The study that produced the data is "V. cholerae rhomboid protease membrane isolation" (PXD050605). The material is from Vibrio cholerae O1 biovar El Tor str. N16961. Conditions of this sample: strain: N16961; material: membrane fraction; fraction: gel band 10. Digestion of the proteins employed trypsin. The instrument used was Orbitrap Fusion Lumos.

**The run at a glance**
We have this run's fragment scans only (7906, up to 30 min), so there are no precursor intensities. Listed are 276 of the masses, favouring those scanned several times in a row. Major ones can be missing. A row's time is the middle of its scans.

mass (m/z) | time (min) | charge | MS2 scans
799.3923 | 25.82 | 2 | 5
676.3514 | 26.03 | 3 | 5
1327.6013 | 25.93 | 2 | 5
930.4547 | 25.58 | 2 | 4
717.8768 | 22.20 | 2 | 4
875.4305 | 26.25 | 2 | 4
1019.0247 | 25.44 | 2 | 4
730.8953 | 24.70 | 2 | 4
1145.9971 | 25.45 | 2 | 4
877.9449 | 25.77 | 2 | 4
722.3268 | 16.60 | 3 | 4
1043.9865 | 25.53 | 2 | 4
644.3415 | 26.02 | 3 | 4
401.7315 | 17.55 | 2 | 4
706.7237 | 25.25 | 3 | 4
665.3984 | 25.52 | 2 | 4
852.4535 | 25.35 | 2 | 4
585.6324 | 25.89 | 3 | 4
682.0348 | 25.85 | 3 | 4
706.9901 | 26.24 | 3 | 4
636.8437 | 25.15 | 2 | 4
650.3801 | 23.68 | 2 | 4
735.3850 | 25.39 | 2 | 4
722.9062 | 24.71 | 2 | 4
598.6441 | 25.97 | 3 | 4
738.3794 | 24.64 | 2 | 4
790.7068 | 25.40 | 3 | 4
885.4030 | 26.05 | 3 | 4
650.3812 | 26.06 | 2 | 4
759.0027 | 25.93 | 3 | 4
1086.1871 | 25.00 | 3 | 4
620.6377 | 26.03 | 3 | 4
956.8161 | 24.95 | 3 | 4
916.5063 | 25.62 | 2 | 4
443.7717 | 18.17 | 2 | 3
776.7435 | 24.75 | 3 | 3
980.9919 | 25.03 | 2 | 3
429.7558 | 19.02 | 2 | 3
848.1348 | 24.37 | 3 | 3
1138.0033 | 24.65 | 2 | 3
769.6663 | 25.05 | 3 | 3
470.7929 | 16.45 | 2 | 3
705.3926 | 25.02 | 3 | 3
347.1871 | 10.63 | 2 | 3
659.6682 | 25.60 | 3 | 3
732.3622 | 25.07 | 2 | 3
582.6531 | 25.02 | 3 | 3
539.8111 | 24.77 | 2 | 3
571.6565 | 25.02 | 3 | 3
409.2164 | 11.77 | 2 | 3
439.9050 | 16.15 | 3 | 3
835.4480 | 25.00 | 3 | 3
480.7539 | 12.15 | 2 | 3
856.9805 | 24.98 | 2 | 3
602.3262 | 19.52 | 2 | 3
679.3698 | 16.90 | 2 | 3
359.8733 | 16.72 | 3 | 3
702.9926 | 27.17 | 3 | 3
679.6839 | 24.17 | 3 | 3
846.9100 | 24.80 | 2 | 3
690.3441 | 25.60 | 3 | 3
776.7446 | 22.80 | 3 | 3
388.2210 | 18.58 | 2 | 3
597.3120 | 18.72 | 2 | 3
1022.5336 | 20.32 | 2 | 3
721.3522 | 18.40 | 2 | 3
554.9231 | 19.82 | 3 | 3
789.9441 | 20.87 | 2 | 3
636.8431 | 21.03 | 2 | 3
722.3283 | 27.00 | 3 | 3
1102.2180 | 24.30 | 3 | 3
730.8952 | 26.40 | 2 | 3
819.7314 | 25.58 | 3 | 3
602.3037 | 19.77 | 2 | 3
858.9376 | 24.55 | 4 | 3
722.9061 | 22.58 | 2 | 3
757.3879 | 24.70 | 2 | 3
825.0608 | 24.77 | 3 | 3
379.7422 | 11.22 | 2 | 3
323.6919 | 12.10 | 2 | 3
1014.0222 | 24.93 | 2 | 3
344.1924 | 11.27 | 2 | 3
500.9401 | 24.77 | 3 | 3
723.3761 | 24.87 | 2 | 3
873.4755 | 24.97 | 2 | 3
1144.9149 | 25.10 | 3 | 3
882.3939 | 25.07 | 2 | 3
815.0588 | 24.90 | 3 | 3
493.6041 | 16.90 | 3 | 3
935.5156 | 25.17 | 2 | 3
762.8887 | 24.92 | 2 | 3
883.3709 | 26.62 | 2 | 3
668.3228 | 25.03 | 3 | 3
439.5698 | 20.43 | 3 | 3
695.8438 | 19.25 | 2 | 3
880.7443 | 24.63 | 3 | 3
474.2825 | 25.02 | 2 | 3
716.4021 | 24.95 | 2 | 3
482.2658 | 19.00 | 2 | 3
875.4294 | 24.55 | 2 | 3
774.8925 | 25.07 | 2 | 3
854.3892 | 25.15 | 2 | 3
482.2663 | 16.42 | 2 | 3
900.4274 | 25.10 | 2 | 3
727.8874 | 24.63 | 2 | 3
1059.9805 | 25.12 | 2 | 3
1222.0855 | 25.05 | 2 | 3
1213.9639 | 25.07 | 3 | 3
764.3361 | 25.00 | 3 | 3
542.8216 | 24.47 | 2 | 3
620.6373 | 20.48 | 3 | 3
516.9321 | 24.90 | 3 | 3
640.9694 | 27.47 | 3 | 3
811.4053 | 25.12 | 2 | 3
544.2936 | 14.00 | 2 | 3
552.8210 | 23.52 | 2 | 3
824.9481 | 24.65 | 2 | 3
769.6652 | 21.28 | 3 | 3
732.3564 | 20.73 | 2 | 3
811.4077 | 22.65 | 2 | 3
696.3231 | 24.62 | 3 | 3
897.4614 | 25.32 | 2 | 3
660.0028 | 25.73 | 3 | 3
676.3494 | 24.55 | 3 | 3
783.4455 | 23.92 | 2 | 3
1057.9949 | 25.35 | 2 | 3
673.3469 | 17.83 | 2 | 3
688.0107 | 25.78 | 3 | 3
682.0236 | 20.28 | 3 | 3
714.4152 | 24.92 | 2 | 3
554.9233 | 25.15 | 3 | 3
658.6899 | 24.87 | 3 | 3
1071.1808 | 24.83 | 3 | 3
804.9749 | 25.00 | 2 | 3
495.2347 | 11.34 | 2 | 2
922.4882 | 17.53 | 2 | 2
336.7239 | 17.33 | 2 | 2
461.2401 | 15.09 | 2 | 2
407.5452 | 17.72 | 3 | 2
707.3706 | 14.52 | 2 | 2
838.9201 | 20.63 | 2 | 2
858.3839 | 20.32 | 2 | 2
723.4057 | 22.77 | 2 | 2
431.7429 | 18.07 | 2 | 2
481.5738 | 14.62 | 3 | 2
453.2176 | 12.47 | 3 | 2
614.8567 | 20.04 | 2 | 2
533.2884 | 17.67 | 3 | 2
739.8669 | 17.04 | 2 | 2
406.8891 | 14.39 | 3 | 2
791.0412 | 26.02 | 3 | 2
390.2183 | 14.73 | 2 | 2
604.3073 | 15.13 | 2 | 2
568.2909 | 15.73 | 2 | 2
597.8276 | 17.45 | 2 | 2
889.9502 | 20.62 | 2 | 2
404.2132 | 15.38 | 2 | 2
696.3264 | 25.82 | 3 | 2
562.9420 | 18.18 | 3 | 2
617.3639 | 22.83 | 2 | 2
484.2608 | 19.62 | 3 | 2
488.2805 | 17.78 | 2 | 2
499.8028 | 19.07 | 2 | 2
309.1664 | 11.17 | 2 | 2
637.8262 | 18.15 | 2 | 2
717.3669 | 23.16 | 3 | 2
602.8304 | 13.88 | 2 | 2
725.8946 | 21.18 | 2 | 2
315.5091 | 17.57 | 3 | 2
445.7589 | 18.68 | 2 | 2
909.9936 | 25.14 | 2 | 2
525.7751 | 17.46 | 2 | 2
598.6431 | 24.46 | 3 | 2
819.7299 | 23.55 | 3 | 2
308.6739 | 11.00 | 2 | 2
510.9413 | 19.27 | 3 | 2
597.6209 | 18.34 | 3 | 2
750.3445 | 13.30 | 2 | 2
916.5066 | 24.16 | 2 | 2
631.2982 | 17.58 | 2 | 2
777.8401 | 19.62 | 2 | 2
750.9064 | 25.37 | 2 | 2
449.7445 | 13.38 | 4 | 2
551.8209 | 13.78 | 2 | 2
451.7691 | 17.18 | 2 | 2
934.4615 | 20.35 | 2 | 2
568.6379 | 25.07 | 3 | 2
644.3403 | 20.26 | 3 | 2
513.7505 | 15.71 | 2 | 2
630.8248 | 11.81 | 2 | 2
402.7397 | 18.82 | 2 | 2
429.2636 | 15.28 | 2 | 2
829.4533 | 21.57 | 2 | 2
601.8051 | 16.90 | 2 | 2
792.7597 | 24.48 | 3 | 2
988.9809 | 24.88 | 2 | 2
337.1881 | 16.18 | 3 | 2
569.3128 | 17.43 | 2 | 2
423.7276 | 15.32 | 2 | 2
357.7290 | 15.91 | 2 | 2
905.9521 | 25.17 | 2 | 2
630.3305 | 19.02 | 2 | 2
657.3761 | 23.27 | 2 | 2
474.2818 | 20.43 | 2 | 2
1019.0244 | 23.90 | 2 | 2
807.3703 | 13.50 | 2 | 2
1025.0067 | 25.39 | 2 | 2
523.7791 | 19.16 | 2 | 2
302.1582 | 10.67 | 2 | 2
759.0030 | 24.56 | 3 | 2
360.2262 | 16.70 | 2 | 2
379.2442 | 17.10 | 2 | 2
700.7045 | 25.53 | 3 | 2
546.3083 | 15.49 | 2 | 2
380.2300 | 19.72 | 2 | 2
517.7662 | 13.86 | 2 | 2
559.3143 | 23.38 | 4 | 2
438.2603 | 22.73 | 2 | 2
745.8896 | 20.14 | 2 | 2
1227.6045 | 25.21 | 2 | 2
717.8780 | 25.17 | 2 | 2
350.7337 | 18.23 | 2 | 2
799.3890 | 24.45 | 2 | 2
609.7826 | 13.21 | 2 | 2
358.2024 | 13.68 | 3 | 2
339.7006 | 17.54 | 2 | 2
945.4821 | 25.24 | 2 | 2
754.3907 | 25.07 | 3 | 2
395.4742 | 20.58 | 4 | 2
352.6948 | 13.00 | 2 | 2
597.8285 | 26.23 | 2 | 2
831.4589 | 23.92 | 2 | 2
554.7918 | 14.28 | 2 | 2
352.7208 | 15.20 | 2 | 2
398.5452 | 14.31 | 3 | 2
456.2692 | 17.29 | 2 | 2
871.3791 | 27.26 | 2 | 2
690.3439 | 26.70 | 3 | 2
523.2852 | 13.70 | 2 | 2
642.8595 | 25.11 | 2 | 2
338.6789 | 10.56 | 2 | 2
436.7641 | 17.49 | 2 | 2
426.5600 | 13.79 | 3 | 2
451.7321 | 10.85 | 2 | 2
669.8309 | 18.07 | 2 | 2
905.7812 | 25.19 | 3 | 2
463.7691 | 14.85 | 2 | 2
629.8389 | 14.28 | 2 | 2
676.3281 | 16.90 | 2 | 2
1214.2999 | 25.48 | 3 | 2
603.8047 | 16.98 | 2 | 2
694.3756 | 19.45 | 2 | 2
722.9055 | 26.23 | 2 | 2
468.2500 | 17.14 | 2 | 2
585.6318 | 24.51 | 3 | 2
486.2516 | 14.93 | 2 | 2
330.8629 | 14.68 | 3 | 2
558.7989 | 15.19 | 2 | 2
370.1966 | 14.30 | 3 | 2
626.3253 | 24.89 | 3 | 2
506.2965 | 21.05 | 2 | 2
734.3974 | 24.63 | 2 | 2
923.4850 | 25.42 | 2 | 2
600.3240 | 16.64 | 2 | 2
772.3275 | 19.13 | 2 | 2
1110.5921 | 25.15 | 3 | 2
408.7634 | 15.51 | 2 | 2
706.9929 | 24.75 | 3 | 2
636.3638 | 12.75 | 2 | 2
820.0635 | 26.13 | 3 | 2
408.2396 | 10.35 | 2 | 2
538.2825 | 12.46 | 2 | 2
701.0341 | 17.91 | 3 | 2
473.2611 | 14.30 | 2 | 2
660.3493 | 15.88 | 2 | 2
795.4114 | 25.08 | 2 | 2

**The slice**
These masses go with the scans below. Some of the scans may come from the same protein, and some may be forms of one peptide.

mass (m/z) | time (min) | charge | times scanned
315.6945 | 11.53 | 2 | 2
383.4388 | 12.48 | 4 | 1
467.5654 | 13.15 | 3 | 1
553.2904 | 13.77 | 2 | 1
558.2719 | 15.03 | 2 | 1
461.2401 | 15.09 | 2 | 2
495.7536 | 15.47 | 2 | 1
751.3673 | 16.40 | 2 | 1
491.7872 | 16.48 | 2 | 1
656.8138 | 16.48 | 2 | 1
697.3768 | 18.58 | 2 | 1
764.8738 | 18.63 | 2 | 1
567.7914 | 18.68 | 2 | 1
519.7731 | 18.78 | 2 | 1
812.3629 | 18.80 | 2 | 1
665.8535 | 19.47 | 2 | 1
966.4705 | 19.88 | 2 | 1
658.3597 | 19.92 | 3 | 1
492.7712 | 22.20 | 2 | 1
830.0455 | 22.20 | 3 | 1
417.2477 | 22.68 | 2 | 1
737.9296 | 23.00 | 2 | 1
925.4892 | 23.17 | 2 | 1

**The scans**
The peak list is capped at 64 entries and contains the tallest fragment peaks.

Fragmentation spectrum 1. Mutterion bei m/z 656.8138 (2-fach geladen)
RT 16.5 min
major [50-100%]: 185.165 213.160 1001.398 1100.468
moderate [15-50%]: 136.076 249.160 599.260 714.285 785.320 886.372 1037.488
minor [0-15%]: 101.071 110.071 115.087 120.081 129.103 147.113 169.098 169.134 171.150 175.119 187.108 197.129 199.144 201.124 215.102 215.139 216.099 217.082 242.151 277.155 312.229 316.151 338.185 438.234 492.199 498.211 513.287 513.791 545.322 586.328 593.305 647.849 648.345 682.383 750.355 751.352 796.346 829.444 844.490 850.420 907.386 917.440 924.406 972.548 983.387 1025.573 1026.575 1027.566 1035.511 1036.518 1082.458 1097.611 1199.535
Fragment annotation: 175.119: y1 +R, 338.185: y2 +Y, 498.211: y3 +C[Carbamidomethyl], 599.260: y4 +T, 714.285: y5 +D, 785.320: y6 +A, 886.372: y7 +T, 1001.398: y8 +D, 1100.468: y9 +V, 1199.535: y10 +V, 213.160: b2 +IV, 312.229: b3 +V, 983.387: y8-H2O, 492.199: y8-H2O++, 1082.458: y9-H2O, 185.165: a2, 171.150: int VV-CO, 187.108: int VD-CO, 199.144: int VV, 215.102: int VD, 217.082: int DT, 316.151: int VDT, 136.076: Imm-Y
Candidate: IVVDTADTC[Carbamidomethyl]YR, 0.99

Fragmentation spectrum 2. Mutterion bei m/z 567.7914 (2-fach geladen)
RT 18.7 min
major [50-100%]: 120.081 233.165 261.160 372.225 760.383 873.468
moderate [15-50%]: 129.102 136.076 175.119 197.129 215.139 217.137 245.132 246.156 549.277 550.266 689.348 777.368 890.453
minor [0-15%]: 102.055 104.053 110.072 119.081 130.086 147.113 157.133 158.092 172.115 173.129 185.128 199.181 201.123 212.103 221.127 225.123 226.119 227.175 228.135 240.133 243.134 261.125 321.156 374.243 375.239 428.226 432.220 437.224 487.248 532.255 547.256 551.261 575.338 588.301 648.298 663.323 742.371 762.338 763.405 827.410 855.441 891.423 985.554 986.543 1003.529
Fragment annotation: 175.119: y1 +R, 375.239: y3 +LS, 663.323: y5 +C[Carbamidomethyl]Q, 777.368: y6 +N, 890.453: y7 +L, 1003.529: y8 +L, 245.132: b2 +ML, 158.092: y1-NH3, 217.137: a2, 104.053: Imm-M
Candidate: MLLNC[Carbamidomethyl]QLSR, 0.99

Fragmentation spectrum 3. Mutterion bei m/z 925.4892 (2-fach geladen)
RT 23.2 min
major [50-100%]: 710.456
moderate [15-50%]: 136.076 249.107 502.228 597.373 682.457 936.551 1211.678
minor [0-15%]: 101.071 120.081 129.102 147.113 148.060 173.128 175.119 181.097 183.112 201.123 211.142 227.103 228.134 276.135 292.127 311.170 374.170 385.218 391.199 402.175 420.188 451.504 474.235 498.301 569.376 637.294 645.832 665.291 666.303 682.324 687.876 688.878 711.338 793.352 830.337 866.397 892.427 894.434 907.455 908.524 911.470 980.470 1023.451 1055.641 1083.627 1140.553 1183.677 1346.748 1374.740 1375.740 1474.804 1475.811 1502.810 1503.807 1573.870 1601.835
Fragment annotation: 148.060: y1 +E, 249.107: y2 +T, 385.218: b3 +RVE, 498.301: b4 +L, 597.373: b5 +V, 710.456: b6 +I, 936.551: b8 +PE, 1083.627: b9 +F, 1211.678: b10 +Q, 1374.740: b11 +Y, 687.876: b11++, 1502.810: b12 +Q, 569.376: a5, 682.457: a6, 1183.677: a10, 1346.748: a11, 1474.804: a12, 173.128: int VT-CO, 183.112: int VT-H2O, 201.123: int VT, 211.142: int IP, 227.103: int PE, 228.134: int QV, 276.135: int FQ, 292.127: int QY, 374.170: int PEF, 391.199: int YQV, 420.188: int QYQ, 502.228: int PEFQ, 665.291: int PEFQY, 793.352: int PEFQYQ, 101.071: Imm-Q, 120.081: Imm-F, 136.076: Imm-Y, 1375.740: b11 iso1, 1475.811: a12 iso1, 1503.807: b12 iso1
Candidate: RVELVIPEFQYQVTE, 0.99

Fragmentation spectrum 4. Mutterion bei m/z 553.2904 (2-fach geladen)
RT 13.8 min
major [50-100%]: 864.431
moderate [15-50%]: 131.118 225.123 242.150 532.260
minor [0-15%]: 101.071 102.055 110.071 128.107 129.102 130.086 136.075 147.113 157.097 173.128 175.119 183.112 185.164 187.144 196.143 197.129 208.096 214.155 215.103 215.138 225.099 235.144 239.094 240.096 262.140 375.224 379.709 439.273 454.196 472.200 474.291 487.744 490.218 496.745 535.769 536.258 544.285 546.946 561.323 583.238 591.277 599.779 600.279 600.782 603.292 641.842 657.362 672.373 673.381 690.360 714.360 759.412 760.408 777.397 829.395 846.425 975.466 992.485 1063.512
Fragment annotation: 147.113: y1 +K, 262.140: y2 +D, 375.224: y3 +I, 474.291: y4 +V, 561.323: y5 +S, 690.360: y6 +E, 777.397: y7 +S, 864.431: y8 +S, 992.485: y9 +Q, 496.745: y9++, 242.150: b2 +LQ, 129.102: y1-H2O, 130.086: y1-NH3, 846.425: y8-H2O, 975.466: y9-NH3, 487.744: y9-H2O++, 225.123: b2-NH3, 214.155: a2, 544.285: parent-H2O++, 101.071: Imm-Q, 102.055: Imm-E
Candidate: LQSSESVIDK, 0.99

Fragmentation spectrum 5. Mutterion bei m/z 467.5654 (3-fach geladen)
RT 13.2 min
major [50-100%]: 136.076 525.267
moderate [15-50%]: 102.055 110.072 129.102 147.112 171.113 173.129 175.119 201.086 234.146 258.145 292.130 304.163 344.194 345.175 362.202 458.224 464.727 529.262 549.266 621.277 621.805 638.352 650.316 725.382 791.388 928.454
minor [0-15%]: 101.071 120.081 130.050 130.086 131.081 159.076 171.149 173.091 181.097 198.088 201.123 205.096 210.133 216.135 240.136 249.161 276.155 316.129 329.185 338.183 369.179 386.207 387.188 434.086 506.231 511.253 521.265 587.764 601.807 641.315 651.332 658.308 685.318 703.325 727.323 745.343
Fragment annotation: 175.119: y1 +R, 304.163: y2 +E, 621.277: y5 +STE, 791.388: y7 +GL, 928.454: y8 +H, 464.727: y8++, 521.265: y9++ +I, 621.805: y11++ +SN, 650.316: y12++ +G, 159.076: b2 +TG, 549.266: b11++, 387.188: y7-H2O++, 641.315: y12-H2O++, 131.081: a2, 240.136: int GLS-H2O, 258.145: int GLS, 102.055: Imm-E, 110.072: Imm-H
Candidate: TGSNIHGLSTEER, 0.99

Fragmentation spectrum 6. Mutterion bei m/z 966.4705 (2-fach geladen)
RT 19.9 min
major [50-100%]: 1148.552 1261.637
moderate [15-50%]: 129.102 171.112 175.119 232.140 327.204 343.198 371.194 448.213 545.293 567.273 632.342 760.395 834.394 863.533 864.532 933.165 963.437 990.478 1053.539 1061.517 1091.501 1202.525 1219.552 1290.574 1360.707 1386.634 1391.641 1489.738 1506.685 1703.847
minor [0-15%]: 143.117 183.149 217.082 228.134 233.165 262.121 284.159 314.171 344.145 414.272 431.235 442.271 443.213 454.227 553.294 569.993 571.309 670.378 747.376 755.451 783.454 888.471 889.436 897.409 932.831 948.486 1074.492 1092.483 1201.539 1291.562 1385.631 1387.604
Fragment annotation: 175.119: y1 +R, 232.140: y2 +G, 448.213: y4 +TD, 632.342: y6 +AL, 834.394: y8 +SD, 963.437: y9 +E, 1091.501: y10 +Q, 1219.552: y11 +Q, 1290.574: y12 +A, 1391.641: y13 +T, 1506.685: y14 +D, 171.112: b2 +AV, 327.204: b4 +VG, 1201.539: y11-H2O, 1202.525: y11-NH3, 143.117: a2, 371.194: int VGVD
Candidate: AVVGVDTAQQESDALTDGR, 0.99
Likely also present: KVDVEVISATELSEQQR, 2+, precursor 966.01. Ions: 343.198: b3, 431.235: y3, 571.309: b5, 670.378: b6, 760.395: y6, 889.436: y7, 990.478: y8, 1061.517: y9, 1148.552: y10, 1261.637: y11, 1360.707: y12, 1489.738: y13, 1703.847: y15

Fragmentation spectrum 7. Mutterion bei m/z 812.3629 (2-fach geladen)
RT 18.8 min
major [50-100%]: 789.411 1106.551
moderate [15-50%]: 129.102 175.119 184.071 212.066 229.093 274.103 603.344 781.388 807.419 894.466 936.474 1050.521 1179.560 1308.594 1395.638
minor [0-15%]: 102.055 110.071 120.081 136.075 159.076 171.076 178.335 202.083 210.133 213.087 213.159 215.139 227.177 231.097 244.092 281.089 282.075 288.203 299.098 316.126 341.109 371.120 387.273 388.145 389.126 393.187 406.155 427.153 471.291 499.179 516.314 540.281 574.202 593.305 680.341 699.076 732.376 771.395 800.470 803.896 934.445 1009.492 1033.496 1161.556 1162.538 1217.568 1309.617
Fragment annotation: 175.119: y1 +R, 288.203: y2 +L, 387.273: y3 +V, 516.314: y4 +E, 603.344: y5 +S, 732.376: y6 +E, 789.411: y7 +G, 936.474: y8 +F, 1050.521: y9 +N, 1179.560: y10 +E, 1308.594: y11 +E, 1395.638: y12 +S, 229.093: b2 +NN, 316.126: b3 +S, 574.202: b5 +EE, 771.395: y7-H2O, 1033.496: y9-NH3, 1161.556: y10-H2O, 1162.538: y10-NH3, 212.066: b2-NH3, 299.098: b3-NH3, 427.153: b4-H2O, 184.071: int NS-H2O, 202.083: int NS, 213.159: int VL, 244.092: int EN, 274.103: int GES, 102.055: Imm-E, 120.081: Imm-F
Candidate: NNSEENFGESEVLR, 0.99

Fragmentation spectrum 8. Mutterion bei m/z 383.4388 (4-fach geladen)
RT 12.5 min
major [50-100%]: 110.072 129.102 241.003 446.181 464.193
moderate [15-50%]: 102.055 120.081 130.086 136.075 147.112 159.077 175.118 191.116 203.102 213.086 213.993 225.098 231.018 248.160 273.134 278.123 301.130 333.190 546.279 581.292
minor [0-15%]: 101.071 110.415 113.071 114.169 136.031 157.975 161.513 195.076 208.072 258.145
Fragment annotation: -
Candidate: no peptide assigned

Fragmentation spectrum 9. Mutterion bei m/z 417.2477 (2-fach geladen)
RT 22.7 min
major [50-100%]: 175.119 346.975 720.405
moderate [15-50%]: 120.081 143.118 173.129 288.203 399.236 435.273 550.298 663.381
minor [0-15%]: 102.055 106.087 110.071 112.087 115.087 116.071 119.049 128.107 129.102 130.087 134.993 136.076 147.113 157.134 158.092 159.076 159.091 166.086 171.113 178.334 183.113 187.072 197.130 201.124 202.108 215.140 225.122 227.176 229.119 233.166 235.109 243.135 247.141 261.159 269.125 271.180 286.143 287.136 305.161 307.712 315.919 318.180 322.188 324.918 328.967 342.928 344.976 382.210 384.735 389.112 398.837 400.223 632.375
Fragment annotation: 175.119: y1 +R, 322.188: y2 +F, 435.273: y3 +L, 550.298: y4 +D, 663.381: y5 +L, 720.405: y6 +G, 171.113: b2 +LG, 158.092: y1-NH3, 305.161: y2-NH3, 143.118: a2, 201.124: int LD-CO, 229.119: int LD, 233.166: int LF-CO, 261.159: int LF, 112.087: Imm-R-NH3, 120.081: Imm-F
Candidate: LGLDLFR, 0.99

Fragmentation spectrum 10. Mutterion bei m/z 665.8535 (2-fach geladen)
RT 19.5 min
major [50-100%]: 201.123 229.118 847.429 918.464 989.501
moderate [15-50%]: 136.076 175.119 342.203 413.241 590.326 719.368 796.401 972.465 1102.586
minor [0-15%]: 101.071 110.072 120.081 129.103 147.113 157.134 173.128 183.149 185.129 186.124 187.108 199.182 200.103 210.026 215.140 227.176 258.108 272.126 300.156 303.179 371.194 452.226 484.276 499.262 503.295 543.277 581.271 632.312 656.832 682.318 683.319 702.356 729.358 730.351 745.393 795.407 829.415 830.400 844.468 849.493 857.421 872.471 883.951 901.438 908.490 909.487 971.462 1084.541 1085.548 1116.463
Fragment annotation: 175.119: y1 +R, 303.179: y2 +Q, 503.295: y4 +SL, 590.326: y5 +S, 719.368: y6 +E, 847.429: y7 +Q, 918.464: y8 +A, 989.501: y9 +A, 1102.586: y10 +L, 229.118: b2 +DL, 342.203: b3 +L, 413.241: b4 +A, 484.276: b5 +A, 829.415: y7-H2O, 830.400: y7-NH3, 901.438: y8-NH3, 201.123: a2, 157.134: int LA-CO, 185.129: int LA, 199.182: int LL-CO, 200.103: int AQ, 227.176: int LL, 258.108: int QE, 101.071: Imm-Q
Candidate: DLLAAQESSLQR, 0.99
Likely also present: RVQDTEQNLIITEYNR, 3+, precursor 664.68. Ions: 452.226: y3, 499.262: b4, 581.271: y4, 682.318: y5, 729.358: b6, 908.490: y7, 971.462: b8, 1084.541: b9

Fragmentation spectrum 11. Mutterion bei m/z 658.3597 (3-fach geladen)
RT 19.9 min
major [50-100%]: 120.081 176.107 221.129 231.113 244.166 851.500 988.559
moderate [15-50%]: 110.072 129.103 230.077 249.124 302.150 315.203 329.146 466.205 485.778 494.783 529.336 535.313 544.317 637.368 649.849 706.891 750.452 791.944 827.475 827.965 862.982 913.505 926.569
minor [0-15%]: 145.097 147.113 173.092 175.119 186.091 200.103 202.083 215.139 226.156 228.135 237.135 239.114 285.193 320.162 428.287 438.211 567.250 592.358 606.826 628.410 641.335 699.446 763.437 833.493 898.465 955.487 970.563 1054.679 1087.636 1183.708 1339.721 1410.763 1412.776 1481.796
Fragment annotation: 147.113: y1 +K, 244.166: y2 +P, 315.203: y3 +A, 428.287: y4 +L, 529.336: y5 +T, 628.410: y6 +V, 699.446: y7 +A, 926.569: y9 +VQ, 1183.708: y11 +EK, 592.358: y11++, 1412.776: y13 +ND, 706.891: y13++, 763.437: y14++ +L, 791.944: y15++ +G, 862.982: y17++ +AA, 913.505: y18++ +T, 249.124: b2 +FT, 320.162: b3 +A, 129.103: y1-H2O, 226.156: y2-H2O, 231.113: b2-H2O, 302.150: b3-H2O, 221.129: a2, 145.097: int TA-CO, 173.092: int TA, 200.103: int QA, 215.139: int TL, 228.135: int LN, 120.081: Imm-F
Candidate: FTAAGLNDEKVQAVTLAPK, 0.99
Likely also present: NDVHTLTFTLR, 2+, precursor 658.85. Ions: 175.119: y1, 230.077: b2, 329.146: b3, 466.205: b4, 567.250: b5, 637.368: y5, 750.452: y6, 851.500: y7, 988.559: y8

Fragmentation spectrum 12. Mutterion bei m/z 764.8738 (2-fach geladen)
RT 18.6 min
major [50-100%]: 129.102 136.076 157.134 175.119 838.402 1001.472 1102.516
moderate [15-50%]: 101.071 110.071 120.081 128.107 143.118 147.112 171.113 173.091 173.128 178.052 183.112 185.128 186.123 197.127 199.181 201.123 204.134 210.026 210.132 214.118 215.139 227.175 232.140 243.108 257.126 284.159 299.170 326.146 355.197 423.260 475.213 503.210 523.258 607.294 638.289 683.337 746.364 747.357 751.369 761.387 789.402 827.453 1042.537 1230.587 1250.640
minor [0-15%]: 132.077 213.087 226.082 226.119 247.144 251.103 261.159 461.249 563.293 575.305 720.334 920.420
Fragment annotation: 175.119: y1 +R, 232.140: y2 +G, 523.258: y4 +YQ, 638.289: y5 +D, 751.369: y6 +L, 838.402: y7 +S, 1001.472: y8 +Y, 1102.516: y9 +T, 1230.587: y10 +Q, 185.128: b2 +AL, 299.170: b3 +N, 157.134: a2, 101.071: Imm-Q, 136.076: Imm-Y
Candidate: ALNQTYSLDYQGR, 0.99

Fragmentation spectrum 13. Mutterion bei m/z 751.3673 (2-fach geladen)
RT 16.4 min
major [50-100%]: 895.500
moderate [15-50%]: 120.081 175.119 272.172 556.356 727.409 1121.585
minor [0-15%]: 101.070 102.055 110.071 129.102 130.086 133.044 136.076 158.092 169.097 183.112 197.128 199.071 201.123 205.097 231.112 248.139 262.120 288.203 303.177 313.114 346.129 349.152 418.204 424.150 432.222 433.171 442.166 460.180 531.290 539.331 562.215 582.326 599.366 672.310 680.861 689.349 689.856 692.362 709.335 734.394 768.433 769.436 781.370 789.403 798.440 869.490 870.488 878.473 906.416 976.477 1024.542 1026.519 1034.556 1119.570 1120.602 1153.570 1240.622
Fragment annotation: 175.119: y1 +R, 303.177: y2 +Q, 432.222: y3 +E, 531.290: y4 +V, 727.409: y6 +PV, 798.440: y7 +A, 895.500: y8 +P, 1024.542: y9 +E, 1153.570: y10 +E, 1240.622: y11 +S, 205.097: b2 +FG, 262.120: b3 +G, 349.152: b4 +S, 158.092: y1-NH3, 878.473: y8-NH3, 460.180: b5-H2O, 169.097: int PA, 197.128: int PV, 101.070: Imm-Q, 102.055: Imm-E, 120.081: Imm-F
Candidate: FGGSEEPAPVVEQR, 0.99

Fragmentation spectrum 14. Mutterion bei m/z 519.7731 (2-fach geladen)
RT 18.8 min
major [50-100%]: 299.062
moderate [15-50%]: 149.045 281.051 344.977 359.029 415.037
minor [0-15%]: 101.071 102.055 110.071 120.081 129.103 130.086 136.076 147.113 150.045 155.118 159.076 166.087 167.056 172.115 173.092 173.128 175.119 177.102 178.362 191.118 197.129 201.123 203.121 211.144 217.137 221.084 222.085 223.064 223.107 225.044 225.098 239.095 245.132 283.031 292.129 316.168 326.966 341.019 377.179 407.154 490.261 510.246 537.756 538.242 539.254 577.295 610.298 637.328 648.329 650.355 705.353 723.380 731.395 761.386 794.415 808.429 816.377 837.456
Fragment annotation: 175.119: y1 +R, 539.254: y4 +NYS, 610.298: y5 +A, 723.380: y6 +I, 794.415: y7 +A, 245.132: b2 +ML, 316.168: b3 +A, 217.137: a2, 136.076: Imm-Y
Candidate: MLAIANYSR, 0.90

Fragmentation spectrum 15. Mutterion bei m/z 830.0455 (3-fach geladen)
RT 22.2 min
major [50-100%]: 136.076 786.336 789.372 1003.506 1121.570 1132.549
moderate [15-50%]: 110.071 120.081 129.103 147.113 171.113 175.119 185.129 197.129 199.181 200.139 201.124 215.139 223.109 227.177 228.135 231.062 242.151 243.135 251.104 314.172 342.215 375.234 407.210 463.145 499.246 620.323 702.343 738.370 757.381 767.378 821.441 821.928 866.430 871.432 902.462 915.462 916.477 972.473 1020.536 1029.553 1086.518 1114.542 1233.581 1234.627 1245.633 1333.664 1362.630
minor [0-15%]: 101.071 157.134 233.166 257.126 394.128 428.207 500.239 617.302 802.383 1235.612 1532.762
Fragment annotation: 175.119: y1 +R, 407.210: y3 +TM, 620.323: y5 +NV, 757.381: y6 +H, 871.432: y7 +N, 972.473: y8 +T, 1086.518: y9 +N, 1233.581: y10 +F, 617.302: y10++, 1362.630: y11 +E, 738.370: y12++ +L, 1532.762: y13 +G, 802.383: y14++ +A, 866.430: y16++ +GA, 231.062: b2 +DD, 394.128: b3 +Y, 463.145: b4-H2O, 242.151: int LGA, 257.126: int GAAG, 110.071: Imm-H, 120.081: Imm-F, 136.076: Imm-Y
Candidate: DDYSYLGAAGLEFNTNHNVTMR, 0.99

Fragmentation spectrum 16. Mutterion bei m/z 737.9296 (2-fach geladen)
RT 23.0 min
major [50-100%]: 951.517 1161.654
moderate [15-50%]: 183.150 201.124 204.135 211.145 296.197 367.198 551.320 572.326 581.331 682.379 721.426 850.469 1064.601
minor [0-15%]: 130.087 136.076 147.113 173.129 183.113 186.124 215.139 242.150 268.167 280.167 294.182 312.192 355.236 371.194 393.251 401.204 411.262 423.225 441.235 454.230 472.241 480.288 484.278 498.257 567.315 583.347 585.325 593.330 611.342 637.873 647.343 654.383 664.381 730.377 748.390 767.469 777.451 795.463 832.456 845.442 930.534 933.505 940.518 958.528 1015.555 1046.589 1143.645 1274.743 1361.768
Fragment annotation: 147.113: y1 +K, 204.135: y2 +G, 367.198: y3 +Y, 551.320: y5 +AL, 721.426: y7 +GI, 850.469: y8 +E, 951.517: y9 +T, 1064.601: y10 +L, 1161.654: y11 +P, 581.331: y11++, 1274.743: y12 +I, 637.873: y12++, 1361.768: y13 +S, 201.124: b2 +LS, 411.262: b4 +IP, 130.087: y1-NH3, 186.124: y2-H2O, 832.456: y8-H2O, 933.505: y9-H2O, 1046.589: y10-H2O, 1143.645: y11-H2O, 572.326: y11-H2O++, 183.113: b2-H2O, 296.197: b3-H2O, 393.251: b4-H2O, 173.129: a2, 183.150: int IP-CO, 211.145: int IP, 215.139: int LT, 242.150: int GIA, 294.182: int PLT-H2O, 312.192: int PLT, 355.236: int GIAL, 371.194: int EGIA, 401.204: int LTEG, 441.235: int PLTE, 498.257: int PLTEG, 611.342: int PLTEGI, 136.076: Imm-Y
Candidate: LSIPLTEGIALYGK, 0.99

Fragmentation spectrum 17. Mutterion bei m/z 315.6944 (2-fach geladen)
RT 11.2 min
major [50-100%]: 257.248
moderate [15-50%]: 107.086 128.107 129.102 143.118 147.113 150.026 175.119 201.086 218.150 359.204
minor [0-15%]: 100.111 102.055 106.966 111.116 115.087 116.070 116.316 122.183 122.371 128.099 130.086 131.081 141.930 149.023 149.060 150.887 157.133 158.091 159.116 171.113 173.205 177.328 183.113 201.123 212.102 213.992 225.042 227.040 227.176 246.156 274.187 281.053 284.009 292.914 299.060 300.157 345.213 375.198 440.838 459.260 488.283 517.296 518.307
Fragment annotation: -
Candidate: no peptide assigned

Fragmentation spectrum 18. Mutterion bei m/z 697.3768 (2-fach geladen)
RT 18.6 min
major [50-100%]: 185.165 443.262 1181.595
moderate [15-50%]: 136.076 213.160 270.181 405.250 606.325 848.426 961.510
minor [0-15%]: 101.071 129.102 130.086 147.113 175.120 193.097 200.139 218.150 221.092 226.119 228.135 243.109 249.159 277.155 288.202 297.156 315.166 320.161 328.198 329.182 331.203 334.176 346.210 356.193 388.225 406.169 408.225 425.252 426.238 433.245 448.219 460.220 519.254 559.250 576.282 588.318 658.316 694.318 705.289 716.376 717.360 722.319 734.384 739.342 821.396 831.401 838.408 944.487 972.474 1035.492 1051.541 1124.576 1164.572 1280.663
Fragment annotation: 147.113: y1 +K, 218.150: y2 +A, 346.210: y3 +Q, 443.262: y4 +P, 606.325: y5 +Y, 734.384: y6 +Q, 848.426: y7 +N, 961.510: y8 +L, 1124.576: y9 +Y, 1181.595: y10 +G, 1280.663: y11 +V, 213.160: b2 +IV, 270.181: b3 +G, 433.245: b4 +Y, 129.102: y1-H2O, 130.086: y1-NH3, 200.139: y2-H2O, 328.198: y3-H2O, 329.182: y3-NH3, 425.252: y4-H2O, 426.238: y4-NH3, 717.360: y6-NH3, 831.401: y7-NH3, 944.487: y8-NH3, 1164.572: y10-NH3, 185.165: a2, 405.250: a4, 193.097: int GY-CO, 221.092: int GY, 226.119: int PQ, 228.135: int LN, 243.109: int NQ, 249.159: int YL-CO, 277.155: int YL, 297.156: int PQA, 320.161: int VGY, 334.176: int GYL, 356.193: int LNQ, 406.169: int NQY, 448.219: int GYLN, 460.220: int YPQA, 519.254: int YLNQ, 101.071: Imm-Q, 136.076: Imm-Y
Candidate: IVGYLNQYPQAK, 0.99

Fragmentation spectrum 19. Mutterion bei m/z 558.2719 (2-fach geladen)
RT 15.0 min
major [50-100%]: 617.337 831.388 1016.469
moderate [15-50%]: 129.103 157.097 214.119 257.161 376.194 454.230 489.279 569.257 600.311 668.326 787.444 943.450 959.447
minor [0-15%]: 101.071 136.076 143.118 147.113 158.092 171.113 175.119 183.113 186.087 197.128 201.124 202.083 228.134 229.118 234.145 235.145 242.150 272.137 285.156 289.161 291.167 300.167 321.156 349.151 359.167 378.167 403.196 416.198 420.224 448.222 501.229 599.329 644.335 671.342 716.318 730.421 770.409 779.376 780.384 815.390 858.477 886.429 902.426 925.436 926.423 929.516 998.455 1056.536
Fragment annotation: 147.113: y1 +K, 234.145: y2 +S, 291.167: y3 +G, 454.230: y4 +Y, 569.257: y5 +D, 668.326: y6 +V, 831.388: y7 +Y, 416.198: y7++, 902.426: y8 +A, 959.447: y9 +G, 1016.469: y10 +G, 157.097: b2 +VG, 214.119: b3 +G, 285.156: b4 +A, 448.222: b5 +Y, 998.455: y10-H2O, 129.103: a2, 257.161: a4, 420.224: a5, 186.087: int GGA, 349.151: int GGAY, 378.167: int YVD, 136.076: Imm-Y
Candidate: VGGAYVDYGSK, 0.99
Likely also present: INSAKDDAAGLQISNR, 3+, precursor 558.29. Ions: 175.119: y1, 228.134: b2, 289.161: y2, 376.194: y3, 489.279: y4, 617.337: y5, 730.421: y6, 787.444: y7, 815.390: b8, 858.477: y8, 886.429: b9, 929.516: y9, 943.450: b10, 1056.536: b11

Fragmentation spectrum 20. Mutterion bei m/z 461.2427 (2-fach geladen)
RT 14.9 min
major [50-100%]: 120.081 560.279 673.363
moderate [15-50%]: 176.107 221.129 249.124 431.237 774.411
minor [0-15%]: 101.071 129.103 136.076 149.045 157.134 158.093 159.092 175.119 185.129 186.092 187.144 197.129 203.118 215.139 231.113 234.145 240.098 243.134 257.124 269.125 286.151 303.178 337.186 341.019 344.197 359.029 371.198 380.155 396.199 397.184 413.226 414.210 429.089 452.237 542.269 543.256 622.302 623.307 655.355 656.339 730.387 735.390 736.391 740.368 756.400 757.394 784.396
Fragment annotation: 175.119: y1 +R, 303.178: y2 +Q, 431.237: y3 +Q, 560.279: y4 +E, 673.363: y5 +L, 337.186: y5++, 774.411: y6 +T, 249.124: b2 +FT, 158.093: y1-NH3, 286.151: y2-NH3, 413.226: y3-H2O, 414.210: y3-NH3, 542.269: y4-H2O, 543.256: y4-NH3, 655.355: y5-H2O, 656.339: y5-NH3, 756.400: y6-H2O, 231.113: b2-H2O, 344.197: b3-H2O, 221.129: a2, 452.237: parent-H2O++, 187.144: int TL-CO, 197.129: int TL-H2O, 215.139: int TL, 243.134: int LE, 257.124: int QQ, 101.071: Imm-Q, 120.081: Imm-F
Candidate: FTLEQQR, 0.50 / FTIEQQR, 0.50

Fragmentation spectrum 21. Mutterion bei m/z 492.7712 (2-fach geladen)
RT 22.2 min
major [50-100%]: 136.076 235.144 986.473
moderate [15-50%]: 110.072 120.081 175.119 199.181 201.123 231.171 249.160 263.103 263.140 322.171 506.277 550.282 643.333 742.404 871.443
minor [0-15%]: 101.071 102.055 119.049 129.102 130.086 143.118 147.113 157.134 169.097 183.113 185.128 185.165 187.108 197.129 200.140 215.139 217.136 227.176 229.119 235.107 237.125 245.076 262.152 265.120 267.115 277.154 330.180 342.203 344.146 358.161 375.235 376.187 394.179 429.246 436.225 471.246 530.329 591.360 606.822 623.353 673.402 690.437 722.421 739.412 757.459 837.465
Fragment annotation: -
Candidate: no peptide assigned

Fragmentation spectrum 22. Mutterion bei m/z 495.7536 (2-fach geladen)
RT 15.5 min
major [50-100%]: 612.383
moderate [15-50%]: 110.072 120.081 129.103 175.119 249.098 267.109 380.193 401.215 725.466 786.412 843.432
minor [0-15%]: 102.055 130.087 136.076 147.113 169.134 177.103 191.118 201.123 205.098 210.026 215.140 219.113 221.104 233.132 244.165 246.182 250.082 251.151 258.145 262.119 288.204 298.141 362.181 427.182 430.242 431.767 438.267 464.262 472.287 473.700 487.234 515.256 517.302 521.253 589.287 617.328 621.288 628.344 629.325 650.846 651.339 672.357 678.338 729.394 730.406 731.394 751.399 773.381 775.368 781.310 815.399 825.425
Fragment annotation: 175.119: y1 +R, 401.215: y3 +PE, 515.256: y4 +N, 628.344: y5 +L, 729.394: y6 +T, 786.412: y7 +G, 843.432: y8 +G, 205.098: b2 +FG, 262.119: b3 +G, 825.425: y8-H2O, 177.103: a2, 102.055: Imm-E, 120.081: Imm-F
Candidate: FGGTLNPER, 0.99

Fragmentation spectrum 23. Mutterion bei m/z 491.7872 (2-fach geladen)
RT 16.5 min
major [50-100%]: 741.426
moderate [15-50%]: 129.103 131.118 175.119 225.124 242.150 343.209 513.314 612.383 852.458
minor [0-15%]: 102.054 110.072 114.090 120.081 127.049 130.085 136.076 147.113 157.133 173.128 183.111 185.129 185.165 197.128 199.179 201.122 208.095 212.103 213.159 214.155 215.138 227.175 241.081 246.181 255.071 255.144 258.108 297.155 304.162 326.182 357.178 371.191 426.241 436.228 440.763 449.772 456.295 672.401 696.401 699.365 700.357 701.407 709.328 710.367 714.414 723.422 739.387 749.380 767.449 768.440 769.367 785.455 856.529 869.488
Fragment annotation: 175.119: y1 +R, 343.209: y3 +PA, 456.295: y4 +L, 513.314: y5 +G, 612.383: y6 +V, 741.426: y7 +E, 869.488: y8 +Q, 242.150: b2 +LQ, 371.191: b3 +E, 326.182: y3-NH3, 723.422: y7-H2O, 852.458: y8-NH3, 426.241: y8-H2O++, 225.124: b2-NH3, 214.155: a2, 258.108: int QE, 357.178: int QEV, 102.054: Imm-E
Candidate: LQEVGLPAR, 0.99

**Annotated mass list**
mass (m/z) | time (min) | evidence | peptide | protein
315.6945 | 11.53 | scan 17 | unlabelled | -
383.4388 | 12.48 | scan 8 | unlabelled | -
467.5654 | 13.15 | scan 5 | TGSNIHGLSTEER | spoT
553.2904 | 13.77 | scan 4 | LQSSESVIDK | Methyl-accepting chemotaxis protein (Q9KQY8)
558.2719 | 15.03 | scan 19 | VGGAYVDYGSK | Outer membrane protein OmpA (H9L4R9)
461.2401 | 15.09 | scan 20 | FTLEQQR (I or L uncertain) | Z-ring associated protein G (Q9KUF4)
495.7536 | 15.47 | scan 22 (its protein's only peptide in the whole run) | FGGTLNPER | VC_1978 (rests on one peptide)
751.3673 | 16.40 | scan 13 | FGGSEEPAPVVEQR | Outer membrane protein OmpA (H9L4R9)
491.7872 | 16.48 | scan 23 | LQEVGLPAR | spoT
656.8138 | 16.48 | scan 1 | IVVDTADTC[Carbamidomethyl]YR | spoT
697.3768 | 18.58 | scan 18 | IVGYLNQYPQAK | Outer membrane protein OmpA (H9L4R9)
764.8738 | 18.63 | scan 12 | ALNQTYSLDYQGR | dadA
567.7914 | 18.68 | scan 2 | MLLNC[Carbamidomethyl]QLSR | dadA
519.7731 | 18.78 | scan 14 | MLAIANYSR | dadA
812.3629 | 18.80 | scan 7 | NNSEENFGESEVLR | Methyl-accepting chemotaxis protein (Q9KQY8)
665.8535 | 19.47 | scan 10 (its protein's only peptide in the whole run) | DLLAAQESSLQR | Acetoin utilization protein AcuB, putative (Q9KTZ3) (rests on one peptide)
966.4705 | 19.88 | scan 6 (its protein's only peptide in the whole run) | AVVGVDTAQQESDALTDGR | RbmA-like FnIII domain-containing protein (Q9KTH4) (rests on one peptide)
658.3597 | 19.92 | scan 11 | FTAAGLNDEKVQAVTLAPK | Outer membrane protein OmpA (H9L4R9)
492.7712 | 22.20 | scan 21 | unlabelled | -
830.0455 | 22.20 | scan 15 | DDYSYLGAAGLEFNTNHNVTMR | Outer membrane protein OmpA (H9L4R9)
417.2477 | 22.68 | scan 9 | LGLDLFR | dadA
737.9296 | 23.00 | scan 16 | LSIPLTEGIALYGK | Outer membrane protein OmpA (H9L4R9)
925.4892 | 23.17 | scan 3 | RVELVIPEFQYQVTE | Outer membrane protein OmpA (H9L4R9)

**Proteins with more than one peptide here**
- Scans 1, 5 and 23: 3 peptides of Guanosine-3',5'-bis(diphosphate) 3'-pyrophosphohydrolase (spoT, Q9KNM2). These scans cover residues 224-232, 265-275 and 653-665 of its 705 residues.
- Scans 2, 9, 12 and 14: 4 peptides of D-amino acid dehydrogenase (dadA, Q9KTV1). These scans cover residues 93-101, 109-117, 122-134 and 410-416 of its 421 residues.
- Scans 3, 11, 13, 15, 16, 18 and 19: 7 peptides of Outer membrane protein OmpA (VC_2213, H9L4R9). These scans cover residues 75-140, 169-182, 230-241 and 307-321 of its 321 residues.
- Scans 4 and 7: 2 peptides of Methyl-accepting chemotaxis protein (VC_1859, Q9KQY8). These scans cover residues 42-51 and 90-103 of its 706 residues.